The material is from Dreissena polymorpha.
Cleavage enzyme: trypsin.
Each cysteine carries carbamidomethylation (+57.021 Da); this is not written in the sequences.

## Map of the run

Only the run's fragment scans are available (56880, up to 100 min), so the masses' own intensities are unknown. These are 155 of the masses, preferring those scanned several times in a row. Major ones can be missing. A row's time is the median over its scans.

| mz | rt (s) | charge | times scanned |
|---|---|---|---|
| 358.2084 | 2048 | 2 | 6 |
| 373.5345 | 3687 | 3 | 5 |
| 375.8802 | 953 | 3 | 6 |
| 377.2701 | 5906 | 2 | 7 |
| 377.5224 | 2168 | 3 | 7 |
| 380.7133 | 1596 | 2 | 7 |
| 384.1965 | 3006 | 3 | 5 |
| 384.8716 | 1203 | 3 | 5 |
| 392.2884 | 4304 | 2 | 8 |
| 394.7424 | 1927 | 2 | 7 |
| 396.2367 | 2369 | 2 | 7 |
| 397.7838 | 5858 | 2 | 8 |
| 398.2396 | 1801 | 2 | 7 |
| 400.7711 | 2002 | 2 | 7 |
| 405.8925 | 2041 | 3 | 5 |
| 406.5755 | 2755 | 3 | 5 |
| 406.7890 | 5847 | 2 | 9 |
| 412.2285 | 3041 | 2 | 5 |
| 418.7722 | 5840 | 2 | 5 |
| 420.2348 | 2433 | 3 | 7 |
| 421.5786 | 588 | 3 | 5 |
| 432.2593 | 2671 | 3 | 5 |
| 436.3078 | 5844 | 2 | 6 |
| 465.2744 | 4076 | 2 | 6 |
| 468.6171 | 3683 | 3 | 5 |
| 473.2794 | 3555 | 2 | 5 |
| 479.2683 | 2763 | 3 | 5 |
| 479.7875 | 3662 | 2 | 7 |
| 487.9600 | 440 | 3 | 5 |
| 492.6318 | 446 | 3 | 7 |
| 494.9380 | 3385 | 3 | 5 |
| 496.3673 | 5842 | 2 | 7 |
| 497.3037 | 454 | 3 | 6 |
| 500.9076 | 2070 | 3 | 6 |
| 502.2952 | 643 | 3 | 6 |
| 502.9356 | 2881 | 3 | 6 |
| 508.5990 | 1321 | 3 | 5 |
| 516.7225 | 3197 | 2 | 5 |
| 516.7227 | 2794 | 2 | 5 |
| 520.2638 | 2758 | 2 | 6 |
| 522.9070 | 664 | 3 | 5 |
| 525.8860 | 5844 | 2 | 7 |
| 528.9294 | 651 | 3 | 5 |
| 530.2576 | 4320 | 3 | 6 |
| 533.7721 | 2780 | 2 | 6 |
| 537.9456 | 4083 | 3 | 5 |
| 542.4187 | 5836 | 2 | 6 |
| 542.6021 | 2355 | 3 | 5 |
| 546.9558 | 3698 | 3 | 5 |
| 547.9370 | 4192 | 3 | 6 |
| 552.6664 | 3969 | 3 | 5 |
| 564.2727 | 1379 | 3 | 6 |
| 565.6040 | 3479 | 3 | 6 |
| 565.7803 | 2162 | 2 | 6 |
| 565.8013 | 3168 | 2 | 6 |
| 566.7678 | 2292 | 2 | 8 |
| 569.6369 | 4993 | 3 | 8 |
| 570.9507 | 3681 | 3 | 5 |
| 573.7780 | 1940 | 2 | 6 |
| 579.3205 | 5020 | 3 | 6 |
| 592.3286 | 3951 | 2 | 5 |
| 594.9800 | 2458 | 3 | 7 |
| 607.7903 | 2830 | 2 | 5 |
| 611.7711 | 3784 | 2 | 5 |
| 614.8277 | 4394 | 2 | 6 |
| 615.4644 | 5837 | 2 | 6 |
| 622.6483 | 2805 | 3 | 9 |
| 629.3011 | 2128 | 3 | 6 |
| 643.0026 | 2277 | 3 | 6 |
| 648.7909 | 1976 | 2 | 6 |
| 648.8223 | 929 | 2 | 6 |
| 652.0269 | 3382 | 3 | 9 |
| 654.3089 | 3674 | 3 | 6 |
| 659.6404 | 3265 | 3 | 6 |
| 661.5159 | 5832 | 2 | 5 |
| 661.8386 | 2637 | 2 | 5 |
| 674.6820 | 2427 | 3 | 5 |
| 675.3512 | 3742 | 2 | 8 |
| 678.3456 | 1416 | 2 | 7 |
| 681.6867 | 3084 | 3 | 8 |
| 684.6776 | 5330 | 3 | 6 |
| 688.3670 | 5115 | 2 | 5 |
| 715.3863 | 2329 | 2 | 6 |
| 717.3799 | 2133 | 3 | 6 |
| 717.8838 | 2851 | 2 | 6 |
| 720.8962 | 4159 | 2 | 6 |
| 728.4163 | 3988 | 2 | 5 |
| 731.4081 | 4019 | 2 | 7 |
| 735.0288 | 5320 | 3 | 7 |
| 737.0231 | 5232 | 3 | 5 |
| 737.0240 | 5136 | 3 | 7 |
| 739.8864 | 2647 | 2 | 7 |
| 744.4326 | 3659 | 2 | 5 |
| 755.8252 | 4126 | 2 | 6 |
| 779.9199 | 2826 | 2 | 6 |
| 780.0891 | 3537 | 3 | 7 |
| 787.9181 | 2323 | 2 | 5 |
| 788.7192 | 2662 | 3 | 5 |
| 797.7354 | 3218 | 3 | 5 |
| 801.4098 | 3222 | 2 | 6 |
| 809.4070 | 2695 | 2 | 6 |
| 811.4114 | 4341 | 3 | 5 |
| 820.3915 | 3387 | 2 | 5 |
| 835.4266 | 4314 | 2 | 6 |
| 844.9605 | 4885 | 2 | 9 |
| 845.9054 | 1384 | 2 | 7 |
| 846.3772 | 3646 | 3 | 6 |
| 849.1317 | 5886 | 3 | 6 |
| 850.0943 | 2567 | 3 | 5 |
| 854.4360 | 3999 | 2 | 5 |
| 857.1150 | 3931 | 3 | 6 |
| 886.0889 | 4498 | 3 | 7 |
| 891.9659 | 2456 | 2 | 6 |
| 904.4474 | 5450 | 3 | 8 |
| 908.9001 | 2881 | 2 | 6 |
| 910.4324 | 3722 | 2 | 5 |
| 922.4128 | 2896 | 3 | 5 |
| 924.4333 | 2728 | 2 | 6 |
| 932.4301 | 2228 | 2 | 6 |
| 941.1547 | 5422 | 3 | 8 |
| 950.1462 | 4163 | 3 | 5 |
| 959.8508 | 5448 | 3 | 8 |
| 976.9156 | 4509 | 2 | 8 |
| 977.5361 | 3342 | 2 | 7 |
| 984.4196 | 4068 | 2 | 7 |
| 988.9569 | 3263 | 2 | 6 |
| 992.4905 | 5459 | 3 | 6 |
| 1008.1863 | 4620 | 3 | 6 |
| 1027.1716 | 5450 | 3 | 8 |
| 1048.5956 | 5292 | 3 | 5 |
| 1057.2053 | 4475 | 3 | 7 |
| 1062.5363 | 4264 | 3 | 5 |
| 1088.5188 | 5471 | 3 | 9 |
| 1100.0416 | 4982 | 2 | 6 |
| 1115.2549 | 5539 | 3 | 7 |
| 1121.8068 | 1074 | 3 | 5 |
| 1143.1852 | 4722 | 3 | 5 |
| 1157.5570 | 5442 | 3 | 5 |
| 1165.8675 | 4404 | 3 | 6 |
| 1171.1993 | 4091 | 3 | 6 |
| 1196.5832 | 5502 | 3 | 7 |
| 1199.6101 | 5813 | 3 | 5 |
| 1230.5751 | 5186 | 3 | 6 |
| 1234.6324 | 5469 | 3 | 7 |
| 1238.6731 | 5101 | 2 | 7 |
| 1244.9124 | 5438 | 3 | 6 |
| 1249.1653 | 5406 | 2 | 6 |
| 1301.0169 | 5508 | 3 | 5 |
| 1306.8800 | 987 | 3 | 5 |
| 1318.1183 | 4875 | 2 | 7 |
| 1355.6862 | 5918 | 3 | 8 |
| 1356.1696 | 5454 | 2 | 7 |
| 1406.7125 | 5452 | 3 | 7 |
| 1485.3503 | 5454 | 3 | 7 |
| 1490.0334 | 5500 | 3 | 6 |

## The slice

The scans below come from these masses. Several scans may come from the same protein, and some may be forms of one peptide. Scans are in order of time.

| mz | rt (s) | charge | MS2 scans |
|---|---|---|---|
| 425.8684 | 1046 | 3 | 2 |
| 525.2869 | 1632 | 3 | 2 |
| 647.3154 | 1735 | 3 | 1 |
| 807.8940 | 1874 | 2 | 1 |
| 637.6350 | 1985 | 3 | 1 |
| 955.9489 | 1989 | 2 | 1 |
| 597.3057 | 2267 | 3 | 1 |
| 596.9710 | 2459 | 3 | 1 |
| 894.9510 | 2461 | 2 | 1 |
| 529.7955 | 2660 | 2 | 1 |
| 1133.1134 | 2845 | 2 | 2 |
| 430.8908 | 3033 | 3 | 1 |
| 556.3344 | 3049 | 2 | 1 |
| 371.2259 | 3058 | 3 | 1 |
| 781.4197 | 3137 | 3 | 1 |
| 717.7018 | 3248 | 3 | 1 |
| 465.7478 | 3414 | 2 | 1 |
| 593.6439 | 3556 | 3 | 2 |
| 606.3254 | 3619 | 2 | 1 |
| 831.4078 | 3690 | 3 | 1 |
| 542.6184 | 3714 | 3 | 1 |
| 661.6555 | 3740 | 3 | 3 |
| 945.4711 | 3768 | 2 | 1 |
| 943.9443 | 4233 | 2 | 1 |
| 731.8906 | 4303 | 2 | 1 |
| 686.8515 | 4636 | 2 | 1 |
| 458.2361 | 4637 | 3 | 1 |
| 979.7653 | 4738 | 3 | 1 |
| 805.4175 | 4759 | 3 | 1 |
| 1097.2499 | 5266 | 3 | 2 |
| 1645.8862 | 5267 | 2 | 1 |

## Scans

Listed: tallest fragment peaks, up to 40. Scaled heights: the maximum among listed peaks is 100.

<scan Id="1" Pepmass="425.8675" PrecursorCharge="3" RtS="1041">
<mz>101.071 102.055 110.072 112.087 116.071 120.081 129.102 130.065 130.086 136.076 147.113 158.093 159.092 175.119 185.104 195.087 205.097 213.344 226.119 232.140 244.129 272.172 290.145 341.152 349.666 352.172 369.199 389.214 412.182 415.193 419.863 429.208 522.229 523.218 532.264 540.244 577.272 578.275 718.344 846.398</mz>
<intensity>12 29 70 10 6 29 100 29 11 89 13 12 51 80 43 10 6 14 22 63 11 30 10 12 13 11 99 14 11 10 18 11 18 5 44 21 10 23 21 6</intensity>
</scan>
Rank 1: EGDKQWYHGR
Probability correct: 99%
Protein: Tyrosine-protein kinase (DPMN_064940, A0A9D4CD60)
Fragment assignments: 175.12 -> y1 | 232.14 -> y2 | 369.20 -> y3 | 185.10 -> y3^2 | 532.26 -> y4 | 718.34 -> y5 | 846.40 -> y6 | 158.09 -> y1-17 | 352.17 -> y3-17 | 415.19 -> y6-17^2 | 412.18 -> b4-18 | 540.24 -> b5-18 | 102.06 -> a1 | 419.86 -> p-18^3 | 195.09 -> internal-HG | 244.13 -> internal-DK | 429.21 -> internal-GDKQ | 101.07 -> imm Q | 110.07 -> imm H | 112.09 -> imm R-17 | 136.08 -> imm Y | 159.09 -> imm W

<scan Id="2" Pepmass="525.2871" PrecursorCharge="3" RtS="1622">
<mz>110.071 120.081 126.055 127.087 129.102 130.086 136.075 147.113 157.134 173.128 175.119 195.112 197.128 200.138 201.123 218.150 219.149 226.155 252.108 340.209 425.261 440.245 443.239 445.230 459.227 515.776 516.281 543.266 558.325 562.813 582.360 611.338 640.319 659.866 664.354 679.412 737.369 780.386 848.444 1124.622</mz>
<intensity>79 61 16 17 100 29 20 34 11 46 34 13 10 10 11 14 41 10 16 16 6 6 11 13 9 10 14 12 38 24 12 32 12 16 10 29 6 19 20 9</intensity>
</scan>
Rank 1: TGPPPPPNHPPPAVAK
Probability correct: 90%
Protein: Tyrosine-protein kinase (DPMN_064940, A0A9D4CD60)
Fragment assignments: 147.11 -> y1 | 218.15 -> y2 | 582.36 -> y6 | 679.41 -> y7 | 340.21 -> y7^2 | 1124.62 -> y11 | 562.81 -> y11^2 | 611.34 -> y12^2 | 659.87 -> y13^2 | 440.25 -> y13^3 | 129.10 -> y1-18 | 130.09 -> y1-17 | 200.14 -> y2-18 | 201.12 -> y2-17 | 543.27 -> internal-PPPNH | 640.32 -> internal-PPPPNH | 110.07 -> imm H

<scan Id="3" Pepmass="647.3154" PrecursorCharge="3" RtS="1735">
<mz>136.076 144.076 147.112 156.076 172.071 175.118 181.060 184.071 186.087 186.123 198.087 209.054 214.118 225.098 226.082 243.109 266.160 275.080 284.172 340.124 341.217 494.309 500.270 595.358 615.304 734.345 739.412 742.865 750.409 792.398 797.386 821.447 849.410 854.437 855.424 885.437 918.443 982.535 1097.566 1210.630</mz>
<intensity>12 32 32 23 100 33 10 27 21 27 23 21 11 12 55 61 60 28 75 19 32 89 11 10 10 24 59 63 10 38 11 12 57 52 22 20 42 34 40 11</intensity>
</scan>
Rank 1: NGANVNCLDKDGSTPLHK
Probability correct: 99%
Protein: Tyrosine-protein kinase (DPMN_064940, A0A9D4CD60)
Fragment assignments: 147.11 -> y1 | 284.17 -> y2 | 494.31 -> y4 | 595.36 -> y5 | 739.41 -> y7 | 854.44 -> y8 | 982.54 -> y9 | 1097.57 -> y10 | 1210.63 -> y11 | 742.87 -> y13^2 | 792.40 -> y14^2 | 849.41 -> y15^2 | 172.07 -> b2 | 243.11 -> b3 | 266.16 -> y2-18 | 734.35 -> y13-17^2 | 225.10 -> b3-18 | 226.08 -> b3-17 | 340.12 -> b4-17 | 144.08 -> a2 | 186.09 -> internal-AN | 186.12 -> internal-NV-28 | 214.12 -> internal-NV | 275.08 -> internal-NC

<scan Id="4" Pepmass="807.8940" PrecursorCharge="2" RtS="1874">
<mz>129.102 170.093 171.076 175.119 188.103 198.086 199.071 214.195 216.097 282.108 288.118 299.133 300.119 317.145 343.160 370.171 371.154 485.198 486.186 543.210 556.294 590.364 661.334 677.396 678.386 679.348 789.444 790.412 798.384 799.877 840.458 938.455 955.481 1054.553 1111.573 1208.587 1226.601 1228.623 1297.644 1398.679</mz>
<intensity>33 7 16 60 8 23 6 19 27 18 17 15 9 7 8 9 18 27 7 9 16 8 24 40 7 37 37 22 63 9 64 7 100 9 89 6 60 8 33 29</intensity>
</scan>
Rank 1: QSTADGVDYSSSLKR as its M+1 isotope
Probability correct: 99%
Protein: Tyrosine-protein kinase (DPMN_064940, A0A9D4CD60)
Fragment assignments: 175.12 -> y1 | 590.36 -> y5 | 677.40 -> y6 | 840.46 -> y7 | 955.48 -> y8 | 1054.55 -> y9 | 1111.57 -> y10 | 556.29 -> y10^2 | 1226.60 -> y11 | 1297.64 -> y12 | 1398.68 -> y13 | 216.10 -> b2 | 317.15 -> b3 | 938.46 -> y8-17 | 1208.59 -> y11-18 | 198.09 -> b2-18 | 199.07 -> b2-17 | 299.13 -> b3-18 | 300.12 -> b3-17 | 370.17 -> b4-18 | 371.15 -> b4-17 | 485.20 -> b5-18 | 486.19 -> b5-17 | 543.21 -> b6-17 | 188.10 -> a2 | 798.38 -> p-18^2 | 288.12 -> internal-TAD | 343.16 -> internal-ADGV

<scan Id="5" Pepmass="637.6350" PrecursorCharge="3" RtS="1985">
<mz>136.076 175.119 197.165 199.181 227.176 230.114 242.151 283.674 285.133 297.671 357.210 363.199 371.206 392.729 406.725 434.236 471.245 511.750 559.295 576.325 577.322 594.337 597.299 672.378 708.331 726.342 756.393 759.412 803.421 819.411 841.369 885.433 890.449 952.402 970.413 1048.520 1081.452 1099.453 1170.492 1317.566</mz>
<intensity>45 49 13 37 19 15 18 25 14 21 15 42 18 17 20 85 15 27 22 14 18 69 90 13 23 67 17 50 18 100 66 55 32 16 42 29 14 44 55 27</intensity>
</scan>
Rank 1: KLNTHFAEEDEYASTR
Probability correct: 99%
Protein: Tyrosine-protein kinase (DPMN_064940, A0A9D4CD60)
Fragment assignments: 175.12 -> y1 | 363.20 -> y3 | 434.24 -> y4 | 597.30 -> y5 | 726.34 -> y6 | 841.37 -> y7 | 970.41 -> y8 | 1099.45 -> y9 | 1170.49 -> y10 | 1317.57 -> y11 | 594.34 -> b5 | 297.67 -> b5^2 | 371.21 -> b6^2 | 406.73 -> b7^2 | 471.25 -> b8^2 | 708.33 -> y6-18 | 952.40 -> y8-18 | 1081.45 -> y9-18 | 576.33 -> b5-18 | 285.13 -> internal-HF | 136.08 -> imm Y

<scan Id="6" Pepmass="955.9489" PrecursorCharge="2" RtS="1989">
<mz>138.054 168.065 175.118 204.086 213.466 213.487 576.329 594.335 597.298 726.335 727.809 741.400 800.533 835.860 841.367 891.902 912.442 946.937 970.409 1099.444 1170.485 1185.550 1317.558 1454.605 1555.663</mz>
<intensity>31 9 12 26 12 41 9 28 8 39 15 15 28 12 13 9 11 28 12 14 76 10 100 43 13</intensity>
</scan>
The same neutral mass as scan 5, in a different charge state and at about the same time. Recurring here: that scan's y1, y5, y6, y7, y8, y9, y10 and y11.
Rank 1: KLNTHFAEEDEYASTR
Probability correct: 99%
Protein: Tyrosine-protein kinase (DPMN_064940, A0A9D4CD60)
Fragment assignments: 175.12 -> y1 | 597.30 -> y5 | 726.34 -> y6 | 841.37 -> y7 | 970.41 -> y8 | 1099.44 -> y9 | 1170.49 -> y10 | 1317.56 -> y11 | 1454.61 -> y12 | 727.81 -> y12^2 | 1555.66 -> y13 | 891.90 -> y15^2 | 594.34 -> b5 | 741.40 -> b6 | 1185.55 -> b10 | 576.33 -> b5-18 | 946.94 -> p-18^2

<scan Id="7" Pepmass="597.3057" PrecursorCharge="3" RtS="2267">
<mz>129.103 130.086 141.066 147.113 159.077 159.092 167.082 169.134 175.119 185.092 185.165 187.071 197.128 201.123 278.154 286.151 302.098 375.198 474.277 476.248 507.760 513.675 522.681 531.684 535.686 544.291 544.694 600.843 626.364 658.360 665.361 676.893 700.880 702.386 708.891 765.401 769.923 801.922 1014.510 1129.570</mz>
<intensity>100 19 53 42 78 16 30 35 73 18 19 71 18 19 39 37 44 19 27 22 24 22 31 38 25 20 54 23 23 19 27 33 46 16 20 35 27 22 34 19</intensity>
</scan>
Rank 1: GEDATVTRPAVAM(+15.99)PVMK as its M+1 isotope
Probability correct: 90%
Protein: methylmalonate-semialdehyde dehydrogenase (CoA acylating) (DPMN_094828, A0A9D4L5R8)
Fragment assignments: 147.11 -> y1 | 278.15 -> y2 | 474.28 -> y4 | 658.36 -> y12^2 | 708.89 -> y13^2 | 801.92 -> y15^2 | 187.07 -> b2 | 302.10 -> b3 | 129.10 -> y1-18 | 130.09 -> y1-17 | 626.36 -> y12-64^2 | 676.89 -> y13-64^2 | 769.92 -> y15-64^2 | 159.08 -> a2

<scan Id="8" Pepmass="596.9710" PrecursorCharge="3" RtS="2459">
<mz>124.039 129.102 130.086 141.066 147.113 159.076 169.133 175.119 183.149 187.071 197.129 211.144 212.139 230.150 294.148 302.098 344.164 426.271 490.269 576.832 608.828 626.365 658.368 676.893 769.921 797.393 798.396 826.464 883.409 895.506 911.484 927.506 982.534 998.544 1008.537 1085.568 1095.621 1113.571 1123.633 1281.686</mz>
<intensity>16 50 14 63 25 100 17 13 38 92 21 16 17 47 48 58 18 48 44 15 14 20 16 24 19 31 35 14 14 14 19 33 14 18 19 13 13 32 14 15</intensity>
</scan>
Rank 1: GEDATVTRPAVAMPVM(+15.99)K
Probability correct: 90%
Protein: methylmalonate-semialdehyde dehydrogenase (CoA acylating) (DPMN_094828, A0A9D4L5R8)
Fragment assignments: 147.11 -> y1 | 294.15 -> y2 | 490.27 -> y4 | 608.83 -> y11^2 | 658.37 -> y12^2 | 187.07 -> b2 | 302.10 -> b3 | 129.10 -> y1-18 | 130.09 -> y1-17 | 230.15 -> y2-64 | 426.27 -> y4-64 | 895.51 -> y9-64 | 576.83 -> y11-64^2 | 626.37 -> y12-64^2 | 159.08 -> a2 | 344.16 -> internal-PVM(+15.99)

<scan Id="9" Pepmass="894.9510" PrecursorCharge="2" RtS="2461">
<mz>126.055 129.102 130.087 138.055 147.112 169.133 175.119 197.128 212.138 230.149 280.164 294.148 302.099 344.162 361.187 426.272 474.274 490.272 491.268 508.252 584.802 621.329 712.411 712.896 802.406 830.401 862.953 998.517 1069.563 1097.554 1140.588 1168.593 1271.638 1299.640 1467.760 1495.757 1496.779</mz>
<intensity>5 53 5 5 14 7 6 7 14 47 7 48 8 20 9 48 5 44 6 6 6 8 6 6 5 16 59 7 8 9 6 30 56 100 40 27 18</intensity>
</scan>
The same neutral mass as scan 8, at another charge and at about the same time. Shared peaks include that scan's b3, y1, y2 and y4.
Rank 1: GEDATVTRPAVAMPVM(+15.99)K
Probability correct: 90%
Protein: methylmalonate-semialdehyde dehydrogenase (CoA acylating) (DPMN_094828, A0A9D4L5R8)
Fragment assignments: 147.11 -> y1 | 294.15 -> y2 | 490.27 -> y4 | 302.10 -> b3 | 830.40 -> b8 | 1097.55 -> b11 | 1168.59 -> b12 | 584.80 -> b12^2 | 1299.64 -> b13 | 1495.76 -> b15 | 129.10 -> y1-18 | 130.09 -> y1-17 | 230.15 -> y2-64 | 426.27 -> y4-64 | 802.41 -> a8 | 1069.56 -> a11 | 1271.64 -> a13 | 1467.76 -> a15 | 862.95 -> p-64^2 | 344.16 -> internal-PVM(+15.99)

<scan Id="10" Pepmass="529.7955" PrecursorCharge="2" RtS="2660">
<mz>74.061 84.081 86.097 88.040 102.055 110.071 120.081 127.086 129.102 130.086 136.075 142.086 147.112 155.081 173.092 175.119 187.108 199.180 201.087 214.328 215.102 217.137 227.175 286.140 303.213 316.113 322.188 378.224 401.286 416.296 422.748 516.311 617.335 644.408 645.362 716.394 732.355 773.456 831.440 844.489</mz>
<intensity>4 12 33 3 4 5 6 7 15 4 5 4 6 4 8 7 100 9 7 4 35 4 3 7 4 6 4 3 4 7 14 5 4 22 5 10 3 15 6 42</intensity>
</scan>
Rank 1: DVAEDILRK
Probability correct: 99%
Protein: Tyrosine-protein kinase (DPMN_064940, A0A9D4CD60)
Fragment assignments: 147.11 -> y1 | 303.21 -> y2 | 416.30 -> y3 | 644.41 -> y5 | 773.46 -> y6 | 844.49 -> y7 | 422.75 -> y7^2 | 215.10 -> b2 | 286.14 -> b3 | 129.10 -> y1-18 | 130.09 -> y1-17 | 378.22 -> y6-18^2 | 88.04 -> a1 | 187.11 -> a2 | 173.09 -> internal-AE-28 | 199.18 -> internal-IL-28 | 201.09 -> internal-AE | 227.18 -> internal-IL | 316.11 -> internal-AED | 84.08 -> imm K-17 | 86.10 -> imm L/I | 102.06 -> imm E

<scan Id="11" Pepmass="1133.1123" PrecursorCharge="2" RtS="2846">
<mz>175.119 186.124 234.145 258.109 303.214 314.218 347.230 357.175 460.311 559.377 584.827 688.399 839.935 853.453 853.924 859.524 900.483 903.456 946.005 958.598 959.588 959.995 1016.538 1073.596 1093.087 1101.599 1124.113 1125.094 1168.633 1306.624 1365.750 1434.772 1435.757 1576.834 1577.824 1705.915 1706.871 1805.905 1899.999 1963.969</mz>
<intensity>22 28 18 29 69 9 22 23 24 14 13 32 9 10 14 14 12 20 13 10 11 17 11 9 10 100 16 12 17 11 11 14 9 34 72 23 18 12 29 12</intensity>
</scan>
Rank 1: none found
Part of the spectrum fits: STSVGKKPDQYDVGSGVVLLSK, 2+, precursor 1132.61. Ions: 234.15 -> y2 | 347.23 -> y3 | 460.31 -> y4 | 559.38 -> y5 | 688.40 -> b7 | 859.52 -> y9 | 900.48 -> b9 | 958.60 -> y10 | 1306.62 -> b12

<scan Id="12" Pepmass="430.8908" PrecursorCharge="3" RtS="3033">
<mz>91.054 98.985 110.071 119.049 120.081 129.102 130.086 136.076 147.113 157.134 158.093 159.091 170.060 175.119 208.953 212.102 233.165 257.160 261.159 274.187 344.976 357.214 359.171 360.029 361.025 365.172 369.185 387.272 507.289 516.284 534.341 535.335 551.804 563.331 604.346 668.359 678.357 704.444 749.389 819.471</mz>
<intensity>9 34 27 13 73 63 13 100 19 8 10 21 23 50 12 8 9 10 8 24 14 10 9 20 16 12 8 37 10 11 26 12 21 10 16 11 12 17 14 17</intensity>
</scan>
Rank 1: YGNHDGLFLVR
Probability correct: 99%
Protein: Tyrosine-protein kinase (DPMN_064940, A0A9D4CD60)
Fragment assignments: 175.12 -> y1 | 274.19 -> y2 | 387.27 -> y3 | 534.34 -> y4 | 704.44 -> y6 | 819.47 -> y7 | 158.09 -> y1-17 | 257.16 -> y2-17 | 233.17 -> internal-LF-28 | 261.16 -> internal-LF | 110.07 -> imm H | 120.08 -> imm F | 136.08 -> imm Y

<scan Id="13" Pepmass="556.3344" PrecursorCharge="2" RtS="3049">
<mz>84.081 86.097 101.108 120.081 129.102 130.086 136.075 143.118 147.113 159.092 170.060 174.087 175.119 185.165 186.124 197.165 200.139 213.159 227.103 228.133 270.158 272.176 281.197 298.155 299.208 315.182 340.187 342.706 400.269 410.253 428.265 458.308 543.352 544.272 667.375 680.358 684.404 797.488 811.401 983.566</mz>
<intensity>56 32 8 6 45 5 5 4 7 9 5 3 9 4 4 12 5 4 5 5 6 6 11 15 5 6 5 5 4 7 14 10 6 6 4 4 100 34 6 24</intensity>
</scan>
Rank 1: KWIPELVAR
Probability correct: 99%
Protein: methylmalonate-semialdehyde dehydrogenase (CoA acylating) (DPMN_094828, A0A9D4L5R8)
Fragment assignments: 175.12 -> y1 | 458.31 -> y4 | 684.40 -> y6 | 342.71 -> y6^2 | 797.49 -> y7 | 983.57 -> y8 | 315.18 -> b2 | 428.27 -> b3 | 667.38 -> y6-17 | 298.16 -> b2-17 | 410.25 -> b3-18 | 101.11 -> a1 | 400.27 -> a3 | 185.17 -> internal-LV-28 | 213.16 -> internal-LV | 227.10 -> internal-PE | 340.19 -> internal-IPE | 84.08 -> imm K-17 | 86.10 -> imm L/I | 159.09 -> imm W

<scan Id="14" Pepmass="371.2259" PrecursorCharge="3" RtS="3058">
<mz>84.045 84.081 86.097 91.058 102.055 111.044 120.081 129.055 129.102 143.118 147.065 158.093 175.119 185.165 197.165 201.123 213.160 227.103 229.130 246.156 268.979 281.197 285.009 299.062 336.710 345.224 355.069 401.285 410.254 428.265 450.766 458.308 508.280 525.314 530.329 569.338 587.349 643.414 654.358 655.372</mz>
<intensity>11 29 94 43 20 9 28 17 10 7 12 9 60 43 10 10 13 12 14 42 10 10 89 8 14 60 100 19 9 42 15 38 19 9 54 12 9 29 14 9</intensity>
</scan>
Same neutral mass as scan 13, in a different charge state and at about the same time. Shared peaks include that scan's b3, y1 and y4.
Rank 1: KWIPELVAR
Probability correct: 99%
Protein: methylmalonate-semialdehyde dehydrogenase (CoA acylating) (DPMN_094828, A0A9D4L5R8)
Fragment assignments: 175.12 -> y1 | 246.16 -> y2 | 345.22 -> y3 | 458.31 -> y4 | 587.35 -> y5 | 158.09 -> b2^2 | 428.27 -> b3 | 525.31 -> b4 | 654.36 -> b5 | 229.13 -> y2-17 | 569.34 -> y5-18 | 410.25 -> b3-18 | 84.05 -> imm E-18 | 84.08 -> imm K-17 | 86.10 -> imm L/I | 102.06 -> imm E

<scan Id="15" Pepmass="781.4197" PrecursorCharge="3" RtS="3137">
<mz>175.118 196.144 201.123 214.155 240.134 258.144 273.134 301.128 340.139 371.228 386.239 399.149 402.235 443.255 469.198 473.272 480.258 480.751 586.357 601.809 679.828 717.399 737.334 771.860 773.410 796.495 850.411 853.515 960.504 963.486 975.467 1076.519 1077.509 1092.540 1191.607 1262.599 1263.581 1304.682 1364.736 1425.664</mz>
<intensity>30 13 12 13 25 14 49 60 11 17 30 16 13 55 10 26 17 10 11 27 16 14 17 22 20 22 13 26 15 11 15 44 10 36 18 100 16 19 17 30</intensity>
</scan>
Rank 1: QLKVNAGHEPDADLGPLISPAAK as its M+1 isotope
Probability correct: 40%
Could also be: QLKVN(+0.98)AGHEPDADLGPLISPAAK (confidence 30%); Q(+0.98)LKVNAGHEPDADLGPLISPAAK (confidence 15%)
A deamidated peptide is hard to tell from a heavier isotope of the unmodified one.
Protein: methylmalonate-semialdehyde dehydrogenase (CoA acylating) (DPMN_094828, A0A9D4L5R8)
Fragment assignments under the best match: 386.24 -> y4 | 473.27 -> y5 | 586.36 -> y6 | 796.50 -> y8 | 853.52 -> y9 | 1364.74 -> y14 | 201.12 -> y2-17 | 960.50 -> b9-17 | 480.26 -> b9-18^2 | 480.75 -> b9-17^2 | 679.83 -> b13-17^2 | 214.16 -> a2 | 240.13 -> internal-PAA | 399.15 -> internal-PDAD

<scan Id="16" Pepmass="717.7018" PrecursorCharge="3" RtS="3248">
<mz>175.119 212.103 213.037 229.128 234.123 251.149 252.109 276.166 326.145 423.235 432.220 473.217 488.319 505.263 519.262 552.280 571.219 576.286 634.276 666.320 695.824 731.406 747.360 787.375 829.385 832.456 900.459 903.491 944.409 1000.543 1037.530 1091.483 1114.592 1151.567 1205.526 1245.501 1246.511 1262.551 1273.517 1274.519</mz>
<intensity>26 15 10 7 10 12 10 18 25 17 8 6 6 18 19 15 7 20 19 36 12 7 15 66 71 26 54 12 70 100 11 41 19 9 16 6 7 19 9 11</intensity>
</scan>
Rank 1: TDRWIDLHNPATNEVITR
Probability correct: 99%
Protein: methylmalonate-semialdehyde dehydrogenase (CoA acylating) (DPMN_094828, A0A9D4L5R8)
Fragment assignments: 175.12 -> y1 | 276.17 -> y2 | 488.32 -> y4 | 731.41 -> y6 | 832.46 -> y7 | 903.49 -> y8 | 1000.54 -> y9 | 1114.59 -> y10 | 787.38 -> b6 | 900.46 -> b7 | 1037.53 -> b8 | 519.26 -> b8^2 | 1151.57 -> b9 | 576.29 -> b9^2 | 212.10 -> internal-NP | 251.15 -> internal-LH | 252.11 -> internal-HN

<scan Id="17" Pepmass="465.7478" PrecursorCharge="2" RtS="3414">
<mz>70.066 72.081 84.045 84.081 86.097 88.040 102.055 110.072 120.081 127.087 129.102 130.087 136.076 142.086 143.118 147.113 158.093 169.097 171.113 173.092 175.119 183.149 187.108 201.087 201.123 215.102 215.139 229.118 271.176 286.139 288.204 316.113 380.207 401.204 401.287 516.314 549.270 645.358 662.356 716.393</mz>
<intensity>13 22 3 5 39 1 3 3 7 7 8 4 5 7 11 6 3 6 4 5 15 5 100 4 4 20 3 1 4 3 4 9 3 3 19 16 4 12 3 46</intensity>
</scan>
Against scan 10, this peptide measures about 128.10 Da lighter. Shared peaks include that scan's b2 and b3. Shifted by that mass: that scan's y2 to 175.12 (y1 here), y3 to 288.20 (y2 here), y5 to 516.31 (y4 here), y6 to 645.36 (y5 here), y7 to 716.39 (y6 here).
Rank 1: DVAEDILR
Probability correct: 99%
Protein: Tyrosine-protein kinase (DPMN_064940, A0A9D4CD60)
Fragment assignments: 175.12 -> y1 | 288.20 -> y2 | 401.29 -> y3 | 516.31 -> y4 | 645.36 -> y5 | 716.39 -> y6 | 215.10 -> b2 | 286.14 -> b3 | 158.09 -> y1-17 | 271.18 -> y2-17 | 88.04 -> a1 | 187.11 -> a2 | 143.12 -> internal-VA-28 | 171.11 -> internal-VA | 173.09 -> internal-AE-28 | 201.09 -> internal-AE | 201.12 -> internal-DI-28 | 229.12 -> internal-DI | 316.11 -> internal-AED | 72.08 -> imm V | 84.05 -> imm E-18 | 86.10 -> imm L/I | 102.06 -> imm E

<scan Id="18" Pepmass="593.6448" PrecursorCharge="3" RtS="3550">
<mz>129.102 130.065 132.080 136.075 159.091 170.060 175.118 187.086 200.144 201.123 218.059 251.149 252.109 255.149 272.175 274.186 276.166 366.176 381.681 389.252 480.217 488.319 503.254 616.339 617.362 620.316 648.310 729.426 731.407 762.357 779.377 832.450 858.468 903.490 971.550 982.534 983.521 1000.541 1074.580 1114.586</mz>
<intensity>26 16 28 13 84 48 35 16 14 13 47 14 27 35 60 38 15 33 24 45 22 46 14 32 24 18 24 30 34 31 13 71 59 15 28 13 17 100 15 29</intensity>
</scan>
Relative to scan 16, this peptide measures about 372.17 Da lighter. Shared peaks include that scan's y1, y2, y4, y6, y7, y8, y9 and y10.
Rank 1: WIDLHNPATNEVITR
Probability correct: 99%
Protein: methylmalonate-semialdehyde dehydrogenase (CoA acylating) (DPMN_094828, A0A9D4L5R8)
Fragment assignments: 175.12 -> y1 | 276.17 -> y2 | 389.25 -> y3 | 488.32 -> y4 | 617.36 -> y5 | 731.41 -> y6 | 832.45 -> y7 | 903.49 -> y8 | 1000.54 -> y9 | 1114.59 -> y10 | 779.38 -> b6 | 982.53 -> y9-18 | 983.52 -> y9-17 | 762.36 -> b6-17 | 381.68 -> b6-17^2 | 272.18 -> a2 | 251.15 -> internal-LH | 252.11 -> internal-HN | 366.18 -> internal-DLH | 480.22 -> internal-DLHN | 159.09 -> imm W

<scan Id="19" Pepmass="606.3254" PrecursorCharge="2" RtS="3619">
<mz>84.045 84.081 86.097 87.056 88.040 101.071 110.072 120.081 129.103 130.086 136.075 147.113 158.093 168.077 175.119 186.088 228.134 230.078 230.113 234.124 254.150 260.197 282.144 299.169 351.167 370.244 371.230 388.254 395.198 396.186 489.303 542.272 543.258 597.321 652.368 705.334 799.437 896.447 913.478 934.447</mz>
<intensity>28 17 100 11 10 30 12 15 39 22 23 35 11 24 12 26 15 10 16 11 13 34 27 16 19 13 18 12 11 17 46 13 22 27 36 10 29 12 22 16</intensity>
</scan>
Rank 1: QGLNFYTQLK
Probability correct: 99%
Protein: methylmalonate-semialdehyde dehydrogenase (CoA acylating) (DPMN_094828, A0A9D4L5R8)
Fragment assignments: 147.11 -> y1 | 260.20 -> y2 | 388.25 -> y3 | 489.30 -> y4 | 652.37 -> y5 | 799.44 -> y6 | 913.48 -> y7 | 186.09 -> b2 | 299.17 -> b3 | 129.10 -> y1-18 | 130.09 -> y1-17 | 370.24 -> y3-18 | 371.23 -> y3-17 | 896.45 -> y7-17 | 168.08 -> b2-18 | 282.14 -> b3-17 | 396.19 -> b4-17 | 542.27 -> b5-18 | 543.26 -> b5-17 | 705.33 -> b6-18 | 934.45 -> b8-18 | 101.07 -> a1 | 158.09 -> a2 | 597.32 -> p-18^2 | 228.13 -> internal-LN | 230.11 -> internal-TQ | 84.05 -> imm Q-17 | 84.08 -> imm K-17 | 86.10 -> imm L/I | 87.06 -> imm N | 120.08 -> imm F | 136.08 -> imm Y

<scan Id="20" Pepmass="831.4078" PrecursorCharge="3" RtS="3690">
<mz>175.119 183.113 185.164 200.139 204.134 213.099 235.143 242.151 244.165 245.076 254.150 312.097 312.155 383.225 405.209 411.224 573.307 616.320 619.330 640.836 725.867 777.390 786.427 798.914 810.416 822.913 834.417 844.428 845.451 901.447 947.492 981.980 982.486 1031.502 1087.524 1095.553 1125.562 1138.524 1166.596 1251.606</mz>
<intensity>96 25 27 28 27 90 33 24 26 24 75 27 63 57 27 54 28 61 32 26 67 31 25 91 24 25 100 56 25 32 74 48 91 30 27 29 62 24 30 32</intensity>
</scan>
Rank 1: HIEHVIQYYSYSAN(+0.98)GLPCALR
Probability correct: 60%
Could also be: none of these (confidence 40%)
Protein: Tyrosine-protein kinase (DPMN_064940, A0A9D4CD60), if the peptide is right
Fragment assignments: 175.12 -> y1 | 786.43 -> y7 | 901.45 -> y8 | 616.32 -> b5

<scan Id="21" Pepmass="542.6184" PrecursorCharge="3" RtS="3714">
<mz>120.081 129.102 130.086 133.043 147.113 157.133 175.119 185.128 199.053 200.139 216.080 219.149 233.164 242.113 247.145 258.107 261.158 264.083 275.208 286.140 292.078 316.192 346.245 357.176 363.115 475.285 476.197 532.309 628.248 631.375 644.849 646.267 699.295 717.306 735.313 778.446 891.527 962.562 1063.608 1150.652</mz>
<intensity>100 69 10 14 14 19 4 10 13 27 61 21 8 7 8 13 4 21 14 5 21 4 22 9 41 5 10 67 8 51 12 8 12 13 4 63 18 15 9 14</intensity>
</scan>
Rank 1: CMALSTALFVGEAKK
Probability correct: 99%
Protein: methylmalonate-semialdehyde dehydrogenase (CoA acylating) (DPMN_094828, A0A9D4L5R8)
Fragment assignments: 147.11 -> y1 | 275.21 -> y2 | 346.25 -> y3 | 475.29 -> y4 | 532.31 -> y5 | 631.38 -> y6 | 316.19 -> y6^2 | 778.45 -> y7 | 891.53 -> y8 | 962.56 -> y9 | 1063.61 -> y10 | 1150.65 -> y11 | 292.08 -> b2 | 363.12 -> b3 | 476.20 -> b4 | 735.31 -> b7 | 129.10 -> y1-18 | 130.09 -> y1-17 | 646.27 -> b6-18 | 717.31 -> b7-18 | 133.04 -> a1 | 264.08 -> a2 | 157.13 -> internal-AL-28 | 185.13 -> internal-AL | 200.14 -> internal-AK | 219.15 -> internal-FV-28 | 233.16 -> internal-LF-28 | 247.15 -> internal-FV | 258.11 -> internal-GEA | 261.16 -> internal-LF | 286.14 -> internal-VGE | 357.18 -> internal-VGEA | 120.08 -> imm F

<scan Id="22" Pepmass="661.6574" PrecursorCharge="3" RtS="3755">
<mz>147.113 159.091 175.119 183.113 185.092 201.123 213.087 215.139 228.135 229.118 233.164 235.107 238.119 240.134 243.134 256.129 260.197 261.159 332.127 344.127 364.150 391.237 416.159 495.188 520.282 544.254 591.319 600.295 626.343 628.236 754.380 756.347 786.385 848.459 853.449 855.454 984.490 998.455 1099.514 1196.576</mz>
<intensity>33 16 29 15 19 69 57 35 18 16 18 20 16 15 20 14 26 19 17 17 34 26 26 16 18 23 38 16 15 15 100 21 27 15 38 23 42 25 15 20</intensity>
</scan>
Rank 1: LEKPSACPDMVYAEMLK as its M+1 isotope
Probability correct: 99%
Protein: Tyrosine-protein kinase (DPMN_064940, A0A9D4CD60)
Fragment assignments: 147.11 -> y1 | 260.20 -> y2 | 391.24 -> y3 | 520.28 -> y4 | 591.32 -> y5 | 754.38 -> y6 | 853.45 -> y7 | 984.49 -> y8 | 1099.51 -> y9 | 1196.58 -> y10 | 243.13 -> b2 | 626.34 -> b6 | 786.39 -> b7 | 998.46 -> b9 | 215.14 -> a2 | 185.09 -> internal-PS | 213.09 -> internal-PD | 235.11 -> internal-YA | 238.12 -> internal-PSA-18 | 256.13 -> internal-PSA | 332.13 -> internal-AEM | 344.13 -> internal-PDM | 364.15 -> internal-YAE | 416.16 -> internal-PSAC | 495.19 -> internal-YAEM | 628.24 -> internal-PSACPD

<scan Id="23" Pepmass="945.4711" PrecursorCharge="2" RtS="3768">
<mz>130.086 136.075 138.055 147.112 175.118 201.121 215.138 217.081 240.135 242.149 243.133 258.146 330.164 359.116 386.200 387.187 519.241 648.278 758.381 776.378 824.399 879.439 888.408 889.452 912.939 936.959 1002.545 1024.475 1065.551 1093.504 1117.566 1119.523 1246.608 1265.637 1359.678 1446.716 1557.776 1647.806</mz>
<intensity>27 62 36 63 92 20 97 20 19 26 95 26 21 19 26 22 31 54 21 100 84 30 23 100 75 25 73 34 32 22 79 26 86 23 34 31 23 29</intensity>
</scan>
Rank 1: LESNSLEDLLKEDQEK
Probability correct: 99%
Protein: Tyrosine-protein kinase (DPMN_064940, A0A9D4CD60)
Fragment assignments: 147.11 -> y1 | 519.24 -> y4 | 648.28 -> y5 | 776.38 -> y6 | 889.45 -> y7 | 1002.55 -> y8 | 1117.57 -> y9 | 1246.61 -> y10 | 1359.68 -> y11 | 1446.72 -> y12 | 1647.81 -> y14 | 824.40 -> y14^2 | 243.13 -> b2 | 330.16 -> b3 | 888.41 -> b8 | 130.09 -> y1-17 | 258.15 -> y2-18 | 386.20 -> y3-18 | 387.19 -> y3-17 | 758.38 -> y6-18 | 215.14 -> a2 | 936.96 -> p-17^2 | 201.12 -> internal-SL | 217.08 -> internal-ES

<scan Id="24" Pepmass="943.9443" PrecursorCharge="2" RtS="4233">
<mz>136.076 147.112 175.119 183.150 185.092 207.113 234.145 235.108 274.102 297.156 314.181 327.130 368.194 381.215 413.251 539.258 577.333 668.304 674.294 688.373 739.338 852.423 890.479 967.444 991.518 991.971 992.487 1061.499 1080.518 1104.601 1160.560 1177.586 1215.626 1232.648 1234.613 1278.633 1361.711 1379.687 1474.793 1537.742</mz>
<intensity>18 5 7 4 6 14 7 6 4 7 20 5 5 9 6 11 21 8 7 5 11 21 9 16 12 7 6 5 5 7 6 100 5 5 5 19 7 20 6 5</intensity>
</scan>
Rank 1: AYDGTTTPLDLAENYSR
Probability correct: 99%
Protein: Tyrosine-protein kinase (DPMN_064940, A0A9D4CD60)
Fragment assignments: 175.12 -> y1 | 539.26 -> y4 | 668.30 -> y5 | 739.34 -> y6 | 852.42 -> y7 | 967.44 -> y8 | 1177.59 -> y10 | 1278.63 -> y11 | 1379.69 -> y12 | 1537.74 -> y14 | 235.11 -> b2 | 1160.56 -> y10-17 | 207.11 -> a2 | 274.10 -> internal-DGT | 136.08 -> imm Y

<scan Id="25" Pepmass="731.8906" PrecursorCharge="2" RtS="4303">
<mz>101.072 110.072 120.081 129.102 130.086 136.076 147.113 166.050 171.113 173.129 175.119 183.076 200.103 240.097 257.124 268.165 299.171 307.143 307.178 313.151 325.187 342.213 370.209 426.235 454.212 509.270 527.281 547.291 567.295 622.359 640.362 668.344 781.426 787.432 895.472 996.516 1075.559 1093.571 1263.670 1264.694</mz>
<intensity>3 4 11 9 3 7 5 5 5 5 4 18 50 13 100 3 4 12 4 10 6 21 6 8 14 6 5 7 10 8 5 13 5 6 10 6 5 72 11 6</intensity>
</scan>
Rank 1: AQGLPTNLTLFCK
Probability correct: 99%
Protein: Tyrosine-protein kinase (DPMN_064940, A0A9D4CD60)
Fragment assignments: 147.11 -> y1 | 307.14 -> y2 | 454.21 -> y3 | 567.30 -> y4 | 668.34 -> y5 | 781.43 -> y6 | 895.47 -> y7 | 996.52 -> y8 | 1093.57 -> y9 | 547.29 -> y9^2 | 1263.67 -> y11 | 200.10 -> b2 | 257.12 -> b3 | 370.21 -> b4 | 129.10 -> y1-18 | 130.09 -> y1-17 | 1075.56 -> y9-18 | 183.08 -> b2-17 | 240.10 -> b3-17 | 342.21 -> a4 | 171.11 -> internal-GL | 268.17 -> internal-GLP | 299.17 -> internal-QGL | 313.15 -> internal-PTN | 426.24 -> internal-LPTN | 527.28 -> internal-PTNLT | 640.36 -> internal-PTNLTL | 101.07 -> imm Q | 120.08 -> imm F

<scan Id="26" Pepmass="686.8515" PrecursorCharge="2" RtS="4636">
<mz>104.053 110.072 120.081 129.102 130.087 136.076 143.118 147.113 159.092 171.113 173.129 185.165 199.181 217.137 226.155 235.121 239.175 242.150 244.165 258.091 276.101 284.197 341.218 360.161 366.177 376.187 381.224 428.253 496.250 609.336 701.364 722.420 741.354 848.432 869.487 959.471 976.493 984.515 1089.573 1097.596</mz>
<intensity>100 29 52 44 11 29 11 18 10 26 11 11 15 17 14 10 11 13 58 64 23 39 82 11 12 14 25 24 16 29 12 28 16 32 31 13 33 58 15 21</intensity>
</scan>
Rank 1: GSMLDFLLDHPK
Probability correct: 99%
Protein: Tyrosine-protein kinase (DPMN_064940, A0A9D4CD60)
Fragment assignments: 147.11 -> y1 | 244.17 -> y2 | 381.22 -> y3 | 496.25 -> y4 | 609.34 -> y5 | 722.42 -> y6 | 869.49 -> y7 | 984.52 -> y8 | 1097.60 -> y9 | 276.10 -> b3 | 129.10 -> y1-18 | 130.09 -> y1-17 | 226.16 -> y2-18 | 258.09 -> b3-18 | 235.12 -> internal-HP | 360.16 -> internal-MLD | 366.18 -> internal-LDH | 376.19 -> internal-LDF | 104.05 -> imm M | 110.07 -> imm H | 120.08 -> imm F

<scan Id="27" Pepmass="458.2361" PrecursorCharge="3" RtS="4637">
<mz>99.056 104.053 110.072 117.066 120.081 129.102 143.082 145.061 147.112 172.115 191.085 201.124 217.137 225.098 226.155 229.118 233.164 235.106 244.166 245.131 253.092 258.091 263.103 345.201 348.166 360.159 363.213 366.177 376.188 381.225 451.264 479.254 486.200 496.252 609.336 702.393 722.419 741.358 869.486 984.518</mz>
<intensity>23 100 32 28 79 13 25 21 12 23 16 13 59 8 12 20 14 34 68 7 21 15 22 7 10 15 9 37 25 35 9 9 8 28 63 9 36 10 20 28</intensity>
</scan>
Same neutral mass as scan 26, in a different charge state and at about the same time. The peaks in common include scan 26's y1, y2, y3, y4, y5, y6, y7 and y8.
Rank 1: GSMLDFLLDHPK
Probability correct: 99%
Protein: Tyrosine-protein kinase (DPMN_064940, A0A9D4CD60)
Fragment assignments: 147.11 -> y1 | 244.17 -> y2 | 381.23 -> y3 | 496.25 -> y4 | 609.34 -> y5 | 722.42 -> y6 | 869.49 -> y7 | 984.52 -> y8 | 145.06 -> b2 | 129.10 -> y1-18 | 226.16 -> y2-18 | 363.21 -> y3-18 | 258.09 -> b3-18 | 486.20 -> b5-18 | 117.07 -> a2 | 201.12 -> internal-LD-28 | 217.14 -> internal-ML-28 | 225.10 -> internal-DH-28 | 229.12 -> internal-LD | 235.11 -> internal-DF-28 | 245.13 -> internal-ML | 253.09 -> internal-DH | 263.10 -> internal-DF | 360.16 -> internal-MLD | 366.18 -> internal-LDH | 376.19 -> internal-LDF | 104.05 -> imm M | 110.07 -> imm H | 120.08 -> imm F

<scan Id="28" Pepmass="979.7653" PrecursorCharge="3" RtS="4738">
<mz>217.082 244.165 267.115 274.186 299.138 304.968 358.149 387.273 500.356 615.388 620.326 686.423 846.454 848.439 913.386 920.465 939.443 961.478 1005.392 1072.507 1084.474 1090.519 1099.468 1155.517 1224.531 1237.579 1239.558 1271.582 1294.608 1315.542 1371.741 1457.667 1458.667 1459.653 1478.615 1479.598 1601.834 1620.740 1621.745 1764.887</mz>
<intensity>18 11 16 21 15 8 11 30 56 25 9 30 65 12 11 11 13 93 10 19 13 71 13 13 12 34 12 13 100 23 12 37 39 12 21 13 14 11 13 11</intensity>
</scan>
Rank 1: TDWGSTALHDACYYGFEDCADILVR as its M+2 isotope
Probability correct: 99%
Protein: Tyrosine-protein kinase (DPMN_064940, A0A9D4CD60)
Fragment assignments: 274.19 -> y2 | 387.27 -> y3 | 500.36 -> y4 | 615.39 -> y5 | 686.42 -> y6 | 846.45 -> y7 | 961.48 -> y8 | 1090.52 -> y9 | 1237.58 -> y10 | 1294.61 -> y11 | 1457.67 -> y12 | 1620.74 -> y13 | 217.08 -> b2 | 1084.47 -> b10 | 1155.52 -> b11 | 1315.54 -> b12 | 1478.62 -> b13 | 1072.51 -> y9-18 | 1458.67 -> y12 13C | 1621.75 -> y13 13C

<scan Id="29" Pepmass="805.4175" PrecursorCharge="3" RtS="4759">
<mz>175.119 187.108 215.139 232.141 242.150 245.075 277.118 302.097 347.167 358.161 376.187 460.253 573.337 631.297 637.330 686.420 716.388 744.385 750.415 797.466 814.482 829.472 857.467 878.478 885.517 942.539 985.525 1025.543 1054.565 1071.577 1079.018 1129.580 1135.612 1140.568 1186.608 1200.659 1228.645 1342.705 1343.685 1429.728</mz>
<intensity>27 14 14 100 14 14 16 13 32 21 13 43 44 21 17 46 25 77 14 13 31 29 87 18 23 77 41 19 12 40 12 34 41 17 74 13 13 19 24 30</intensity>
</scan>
Rank 1: QRVCSLIQSGVDEGAQLLLDGR
Probability correct: 99%
Protein: methylmalonate-semialdehyde dehydrogenase (CoA acylating) (DPMN_094828, A0A9D4L5R8)
Fragment assignments: 175.12 -> y1 | 232.14 -> y2 | 347.17 -> y3 | 460.25 -> y4 | 573.34 -> y5 | 686.42 -> y6 | 814.48 -> y7 | 885.52 -> y8 | 942.54 -> y9 | 1071.58 -> y10 | 1186.61 -> y11 | 1342.71 -> y13 | 1429.73 -> y14 | 631.30 -> b5 | 744.39 -> b6 | 857.47 -> b7 | 985.53 -> b8 | 1129.58 -> b10 | 1228.65 -> b11 | 1343.69 -> b12 | 1025.54 -> b19-18^2 | 716.39 -> a6 | 829.47 -> a7 | 1200.66 -> a11 | 242.15 -> internal-IQ | 245.08 -> internal-DE | 302.10 -> internal-DEG

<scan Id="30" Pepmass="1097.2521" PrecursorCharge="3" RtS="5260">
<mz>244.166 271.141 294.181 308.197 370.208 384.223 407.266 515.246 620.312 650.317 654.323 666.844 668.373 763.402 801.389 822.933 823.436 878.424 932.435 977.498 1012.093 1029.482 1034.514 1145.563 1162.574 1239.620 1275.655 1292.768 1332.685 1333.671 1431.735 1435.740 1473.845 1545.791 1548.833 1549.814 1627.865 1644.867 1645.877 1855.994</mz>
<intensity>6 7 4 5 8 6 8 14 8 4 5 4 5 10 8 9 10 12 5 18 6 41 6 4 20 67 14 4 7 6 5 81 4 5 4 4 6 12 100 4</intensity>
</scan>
Rank 1: KYTQEIDVGQIGVNVPIPVPLPMFSFTGSR
Probability correct: 99%
Protein: methylmalonate-semialdehyde dehydrogenase (CoA acylating) (DPMN_094828, A0A9D4L5R8)
Fragment assignments: 654.32 -> y6 | 801.39 -> y7 | 932.44 -> y8 | 1029.48 -> y9 | 515.25 -> y9^2 | 1239.62 -> y11 | 620.31 -> y11^2 | 1435.74 -> y13 | 1548.83 -> y14 | 1645.88 -> y15 | 823.44 -> y15^2 | 650.32 -> b5 | 763.40 -> b6 | 878.42 -> b7 | 977.50 -> b8 | 1034.51 -> b9 | 1162.57 -> b10 | 1275.66 -> b11 | 1332.69 -> b12 | 666.84 -> b12^2 | 1431.74 -> b13 | 1545.79 -> b14 | 1644.87 -> b15 | 822.93 -> b15^2 | 1549.81 -> b29-17^2 | 271.14 -> internal-GVN | 294.18 -> internal-PVP | 308.20 -> internal-PIP | 370.21 -> internal-GVNV | 384.22 -> internal-IGVN | 407.27 -> internal-VPIP

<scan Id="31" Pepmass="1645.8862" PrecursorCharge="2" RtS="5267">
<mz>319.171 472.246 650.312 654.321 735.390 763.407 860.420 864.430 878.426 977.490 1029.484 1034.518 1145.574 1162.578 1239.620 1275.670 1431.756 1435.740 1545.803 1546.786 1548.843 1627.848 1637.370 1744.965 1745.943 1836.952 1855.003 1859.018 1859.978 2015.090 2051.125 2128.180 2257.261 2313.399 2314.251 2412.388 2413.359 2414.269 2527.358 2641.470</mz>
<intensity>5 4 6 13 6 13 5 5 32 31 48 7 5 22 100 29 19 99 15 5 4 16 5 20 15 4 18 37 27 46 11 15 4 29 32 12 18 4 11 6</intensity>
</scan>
Rank 1: KYTQEIDVGQIGVNVPIPVPLPMFSFTGSR as its M+1 isotope
Probability correct: 90%
Protein: methylmalonate-semialdehyde dehydrogenase (CoA acylating) (DPMN_094828, A0A9D4L5R8)
Fragment assignments: 319.17 -> y3 | 654.32 -> y6 | 1029.48 -> y9 | 1239.62 -> y11 | 1435.74 -> y13 | 1548.84 -> y14 | 1744.97 -> y16 | 1859.02 -> y17 | 2015.09 -> y19 | 2128.18 -> y20 | 2527.36 -> y24 | 650.31 -> b5 | 763.41 -> b6 | 878.43 -> b7 | 977.49 -> b8 | 1034.52 -> b9 | 1162.58 -> b10 | 1275.67 -> b11 | 1431.76 -> b13 | 1545.80 -> b14 | 1855.00 -> b17 | 2051.13 -> b19 | 860.42 -> b7-18 | 1627.85 -> b15-17 | 1836.95 -> b17-18

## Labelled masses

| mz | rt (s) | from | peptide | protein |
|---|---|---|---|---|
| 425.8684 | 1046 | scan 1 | EGDKQWYHGR | Tyrosine-protein kinase (A0A9D4CD60) |
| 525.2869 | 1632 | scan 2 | TGPPPPPNHPPPAVAK | Tyrosine-protein kinase (A0A9D4CD60) |
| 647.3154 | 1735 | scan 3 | NGANVNCLDKDGSTPLHK | Tyrosine-protein kinase (A0A9D4CD60) |
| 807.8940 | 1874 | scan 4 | QSTADGVDYSSSLKR as its M+1 isotope | Tyrosine-protein kinase (A0A9D4CD60) |
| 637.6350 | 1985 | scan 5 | KLNTHFAEEDEYASTR | Tyrosine-protein kinase (A0A9D4CD60) |
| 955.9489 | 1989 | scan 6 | KLNTHFAEEDEYASTR | Tyrosine-protein kinase (A0A9D4CD60) |
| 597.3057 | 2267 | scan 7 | GEDATVTRPAVAM(+15.99)PVMK as its M+1 isotope | methylmalonate-semialdehyde dehydrogenase (CoA acylating) (A0A9D4L5R8) |
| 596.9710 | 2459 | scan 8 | GEDATVTRPAVAMPVM(+15.99)K | methylmalonate-semialdehyde dehydrogenase (CoA acylating) (A0A9D4L5R8) |
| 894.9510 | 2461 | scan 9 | GEDATVTRPAVAMPVM(+15.99)K | methylmalonate-semialdehyde dehydrogenase (CoA acylating) (A0A9D4L5R8) |
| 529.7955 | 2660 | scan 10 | DVAEDILRK | Tyrosine-protein kinase (A0A9D4CD60) |
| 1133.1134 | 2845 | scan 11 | not assigned | - |
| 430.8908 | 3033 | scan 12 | YGNHDGLFLVR | Tyrosine-protein kinase (A0A9D4CD60) |
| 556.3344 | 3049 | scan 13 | KWIPELVAR | methylmalonate-semialdehyde dehydrogenase (CoA acylating) (A0A9D4L5R8) |
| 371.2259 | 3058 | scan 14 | KWIPELVAR | methylmalonate-semialdehyde dehydrogenase (CoA acylating) (A0A9D4L5R8) |
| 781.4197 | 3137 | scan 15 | QLKVNAGHEPDADLGPLISPAAK as its M+1 isotope (uncertain) | methylmalonate-semialdehyde dehydrogenase (CoA acylating) (A0A9D4L5R8) |
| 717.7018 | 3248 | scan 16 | TDRWIDLHNPATNEVITR | methylmalonate-semialdehyde dehydrogenase (CoA acylating) (A0A9D4L5R8) |
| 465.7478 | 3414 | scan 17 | DVAEDILR | Tyrosine-protein kinase (A0A9D4CD60) |
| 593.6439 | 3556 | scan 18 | WIDLHNPATNEVITR | methylmalonate-semialdehyde dehydrogenase (CoA acylating) (A0A9D4L5R8) |
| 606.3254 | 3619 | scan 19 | QGLNFYTQLK | methylmalonate-semialdehyde dehydrogenase (CoA acylating) (A0A9D4L5R8) |
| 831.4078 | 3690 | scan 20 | HIEHVIQYYSYSAN(+0.98)GLPCALR (uncertain) | Tyrosine-protein kinase (A0A9D4CD60), if the peptide is right |
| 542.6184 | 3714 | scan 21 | CMALSTALFVGEAKK | methylmalonate-semialdehyde dehydrogenase (CoA acylating) (A0A9D4L5R8) |
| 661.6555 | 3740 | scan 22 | LEKPSACPDMVYAEMLK as its M+1 isotope | Tyrosine-protein kinase (A0A9D4CD60) |
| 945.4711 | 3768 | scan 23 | LESNSLEDLLKEDQEK | Tyrosine-protein kinase (A0A9D4CD60) |
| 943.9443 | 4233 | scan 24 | AYDGTTTPLDLAENYSR | Tyrosine-protein kinase (A0A9D4CD60) |
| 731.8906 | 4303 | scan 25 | AQGLPTNLTLFCK | Tyrosine-protein kinase (A0A9D4CD60) |
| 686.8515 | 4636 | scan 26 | GSMLDFLLDHPK | Tyrosine-protein kinase (A0A9D4CD60) |
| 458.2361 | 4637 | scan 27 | GSMLDFLLDHPK | Tyrosine-protein kinase (A0A9D4CD60) |
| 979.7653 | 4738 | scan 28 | TDWGSTALHDACYYGFEDCADILVR as its M+2 isotope | Tyrosine-protein kinase (A0A9D4CD60) |
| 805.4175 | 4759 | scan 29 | QRVCSLIQSGVDEGAQLLLDGR | methylmalonate-semialdehyde dehydrogenase (CoA acylating) (A0A9D4L5R8) |
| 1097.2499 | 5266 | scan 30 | KYTQEIDVGQIGVNVPIPVPLPMFSFTGSR | methylmalonate-semialdehyde dehydrogenase (CoA acylating) (A0A9D4L5R8) |
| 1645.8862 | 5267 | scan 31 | KYTQEIDVGQIGVNVPIPVPLPMFSFTGSR as its M+1 isotope | methylmalonate-semialdehyde dehydrogenase (CoA acylating) (A0A9D4L5R8) |

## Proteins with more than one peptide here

- Scans 1, 2, 3, 4, 5, 6, 10, 12, 17, 22, 23, 24, 25, 26, 27 and 28: 14 peptides of Tyrosine-protein kinase (DPMN_064940, A0A9D4CD60). These scans cover residues 29-44, 49-58, 62-70, 75-85, 144-156, 201-243, 302-318, 569-583, 597-612, 723-734, 861-877 and 891-906 of its 916 residues. Scan 20 may belong here too.
- Scans 7, 8, 9, 13, 14, 15, 16, 18, 19, 21, 29, 30 and 31: 9 peptides of methylmalonate-semialdehyde dehydrogenase (CoA acylating) (DPMN_094828, A0A9D4L5R8). These scans cover residues 41-58, 305-327, 330-374, 447-476, 489-498 and 506-522 of its 522 residues.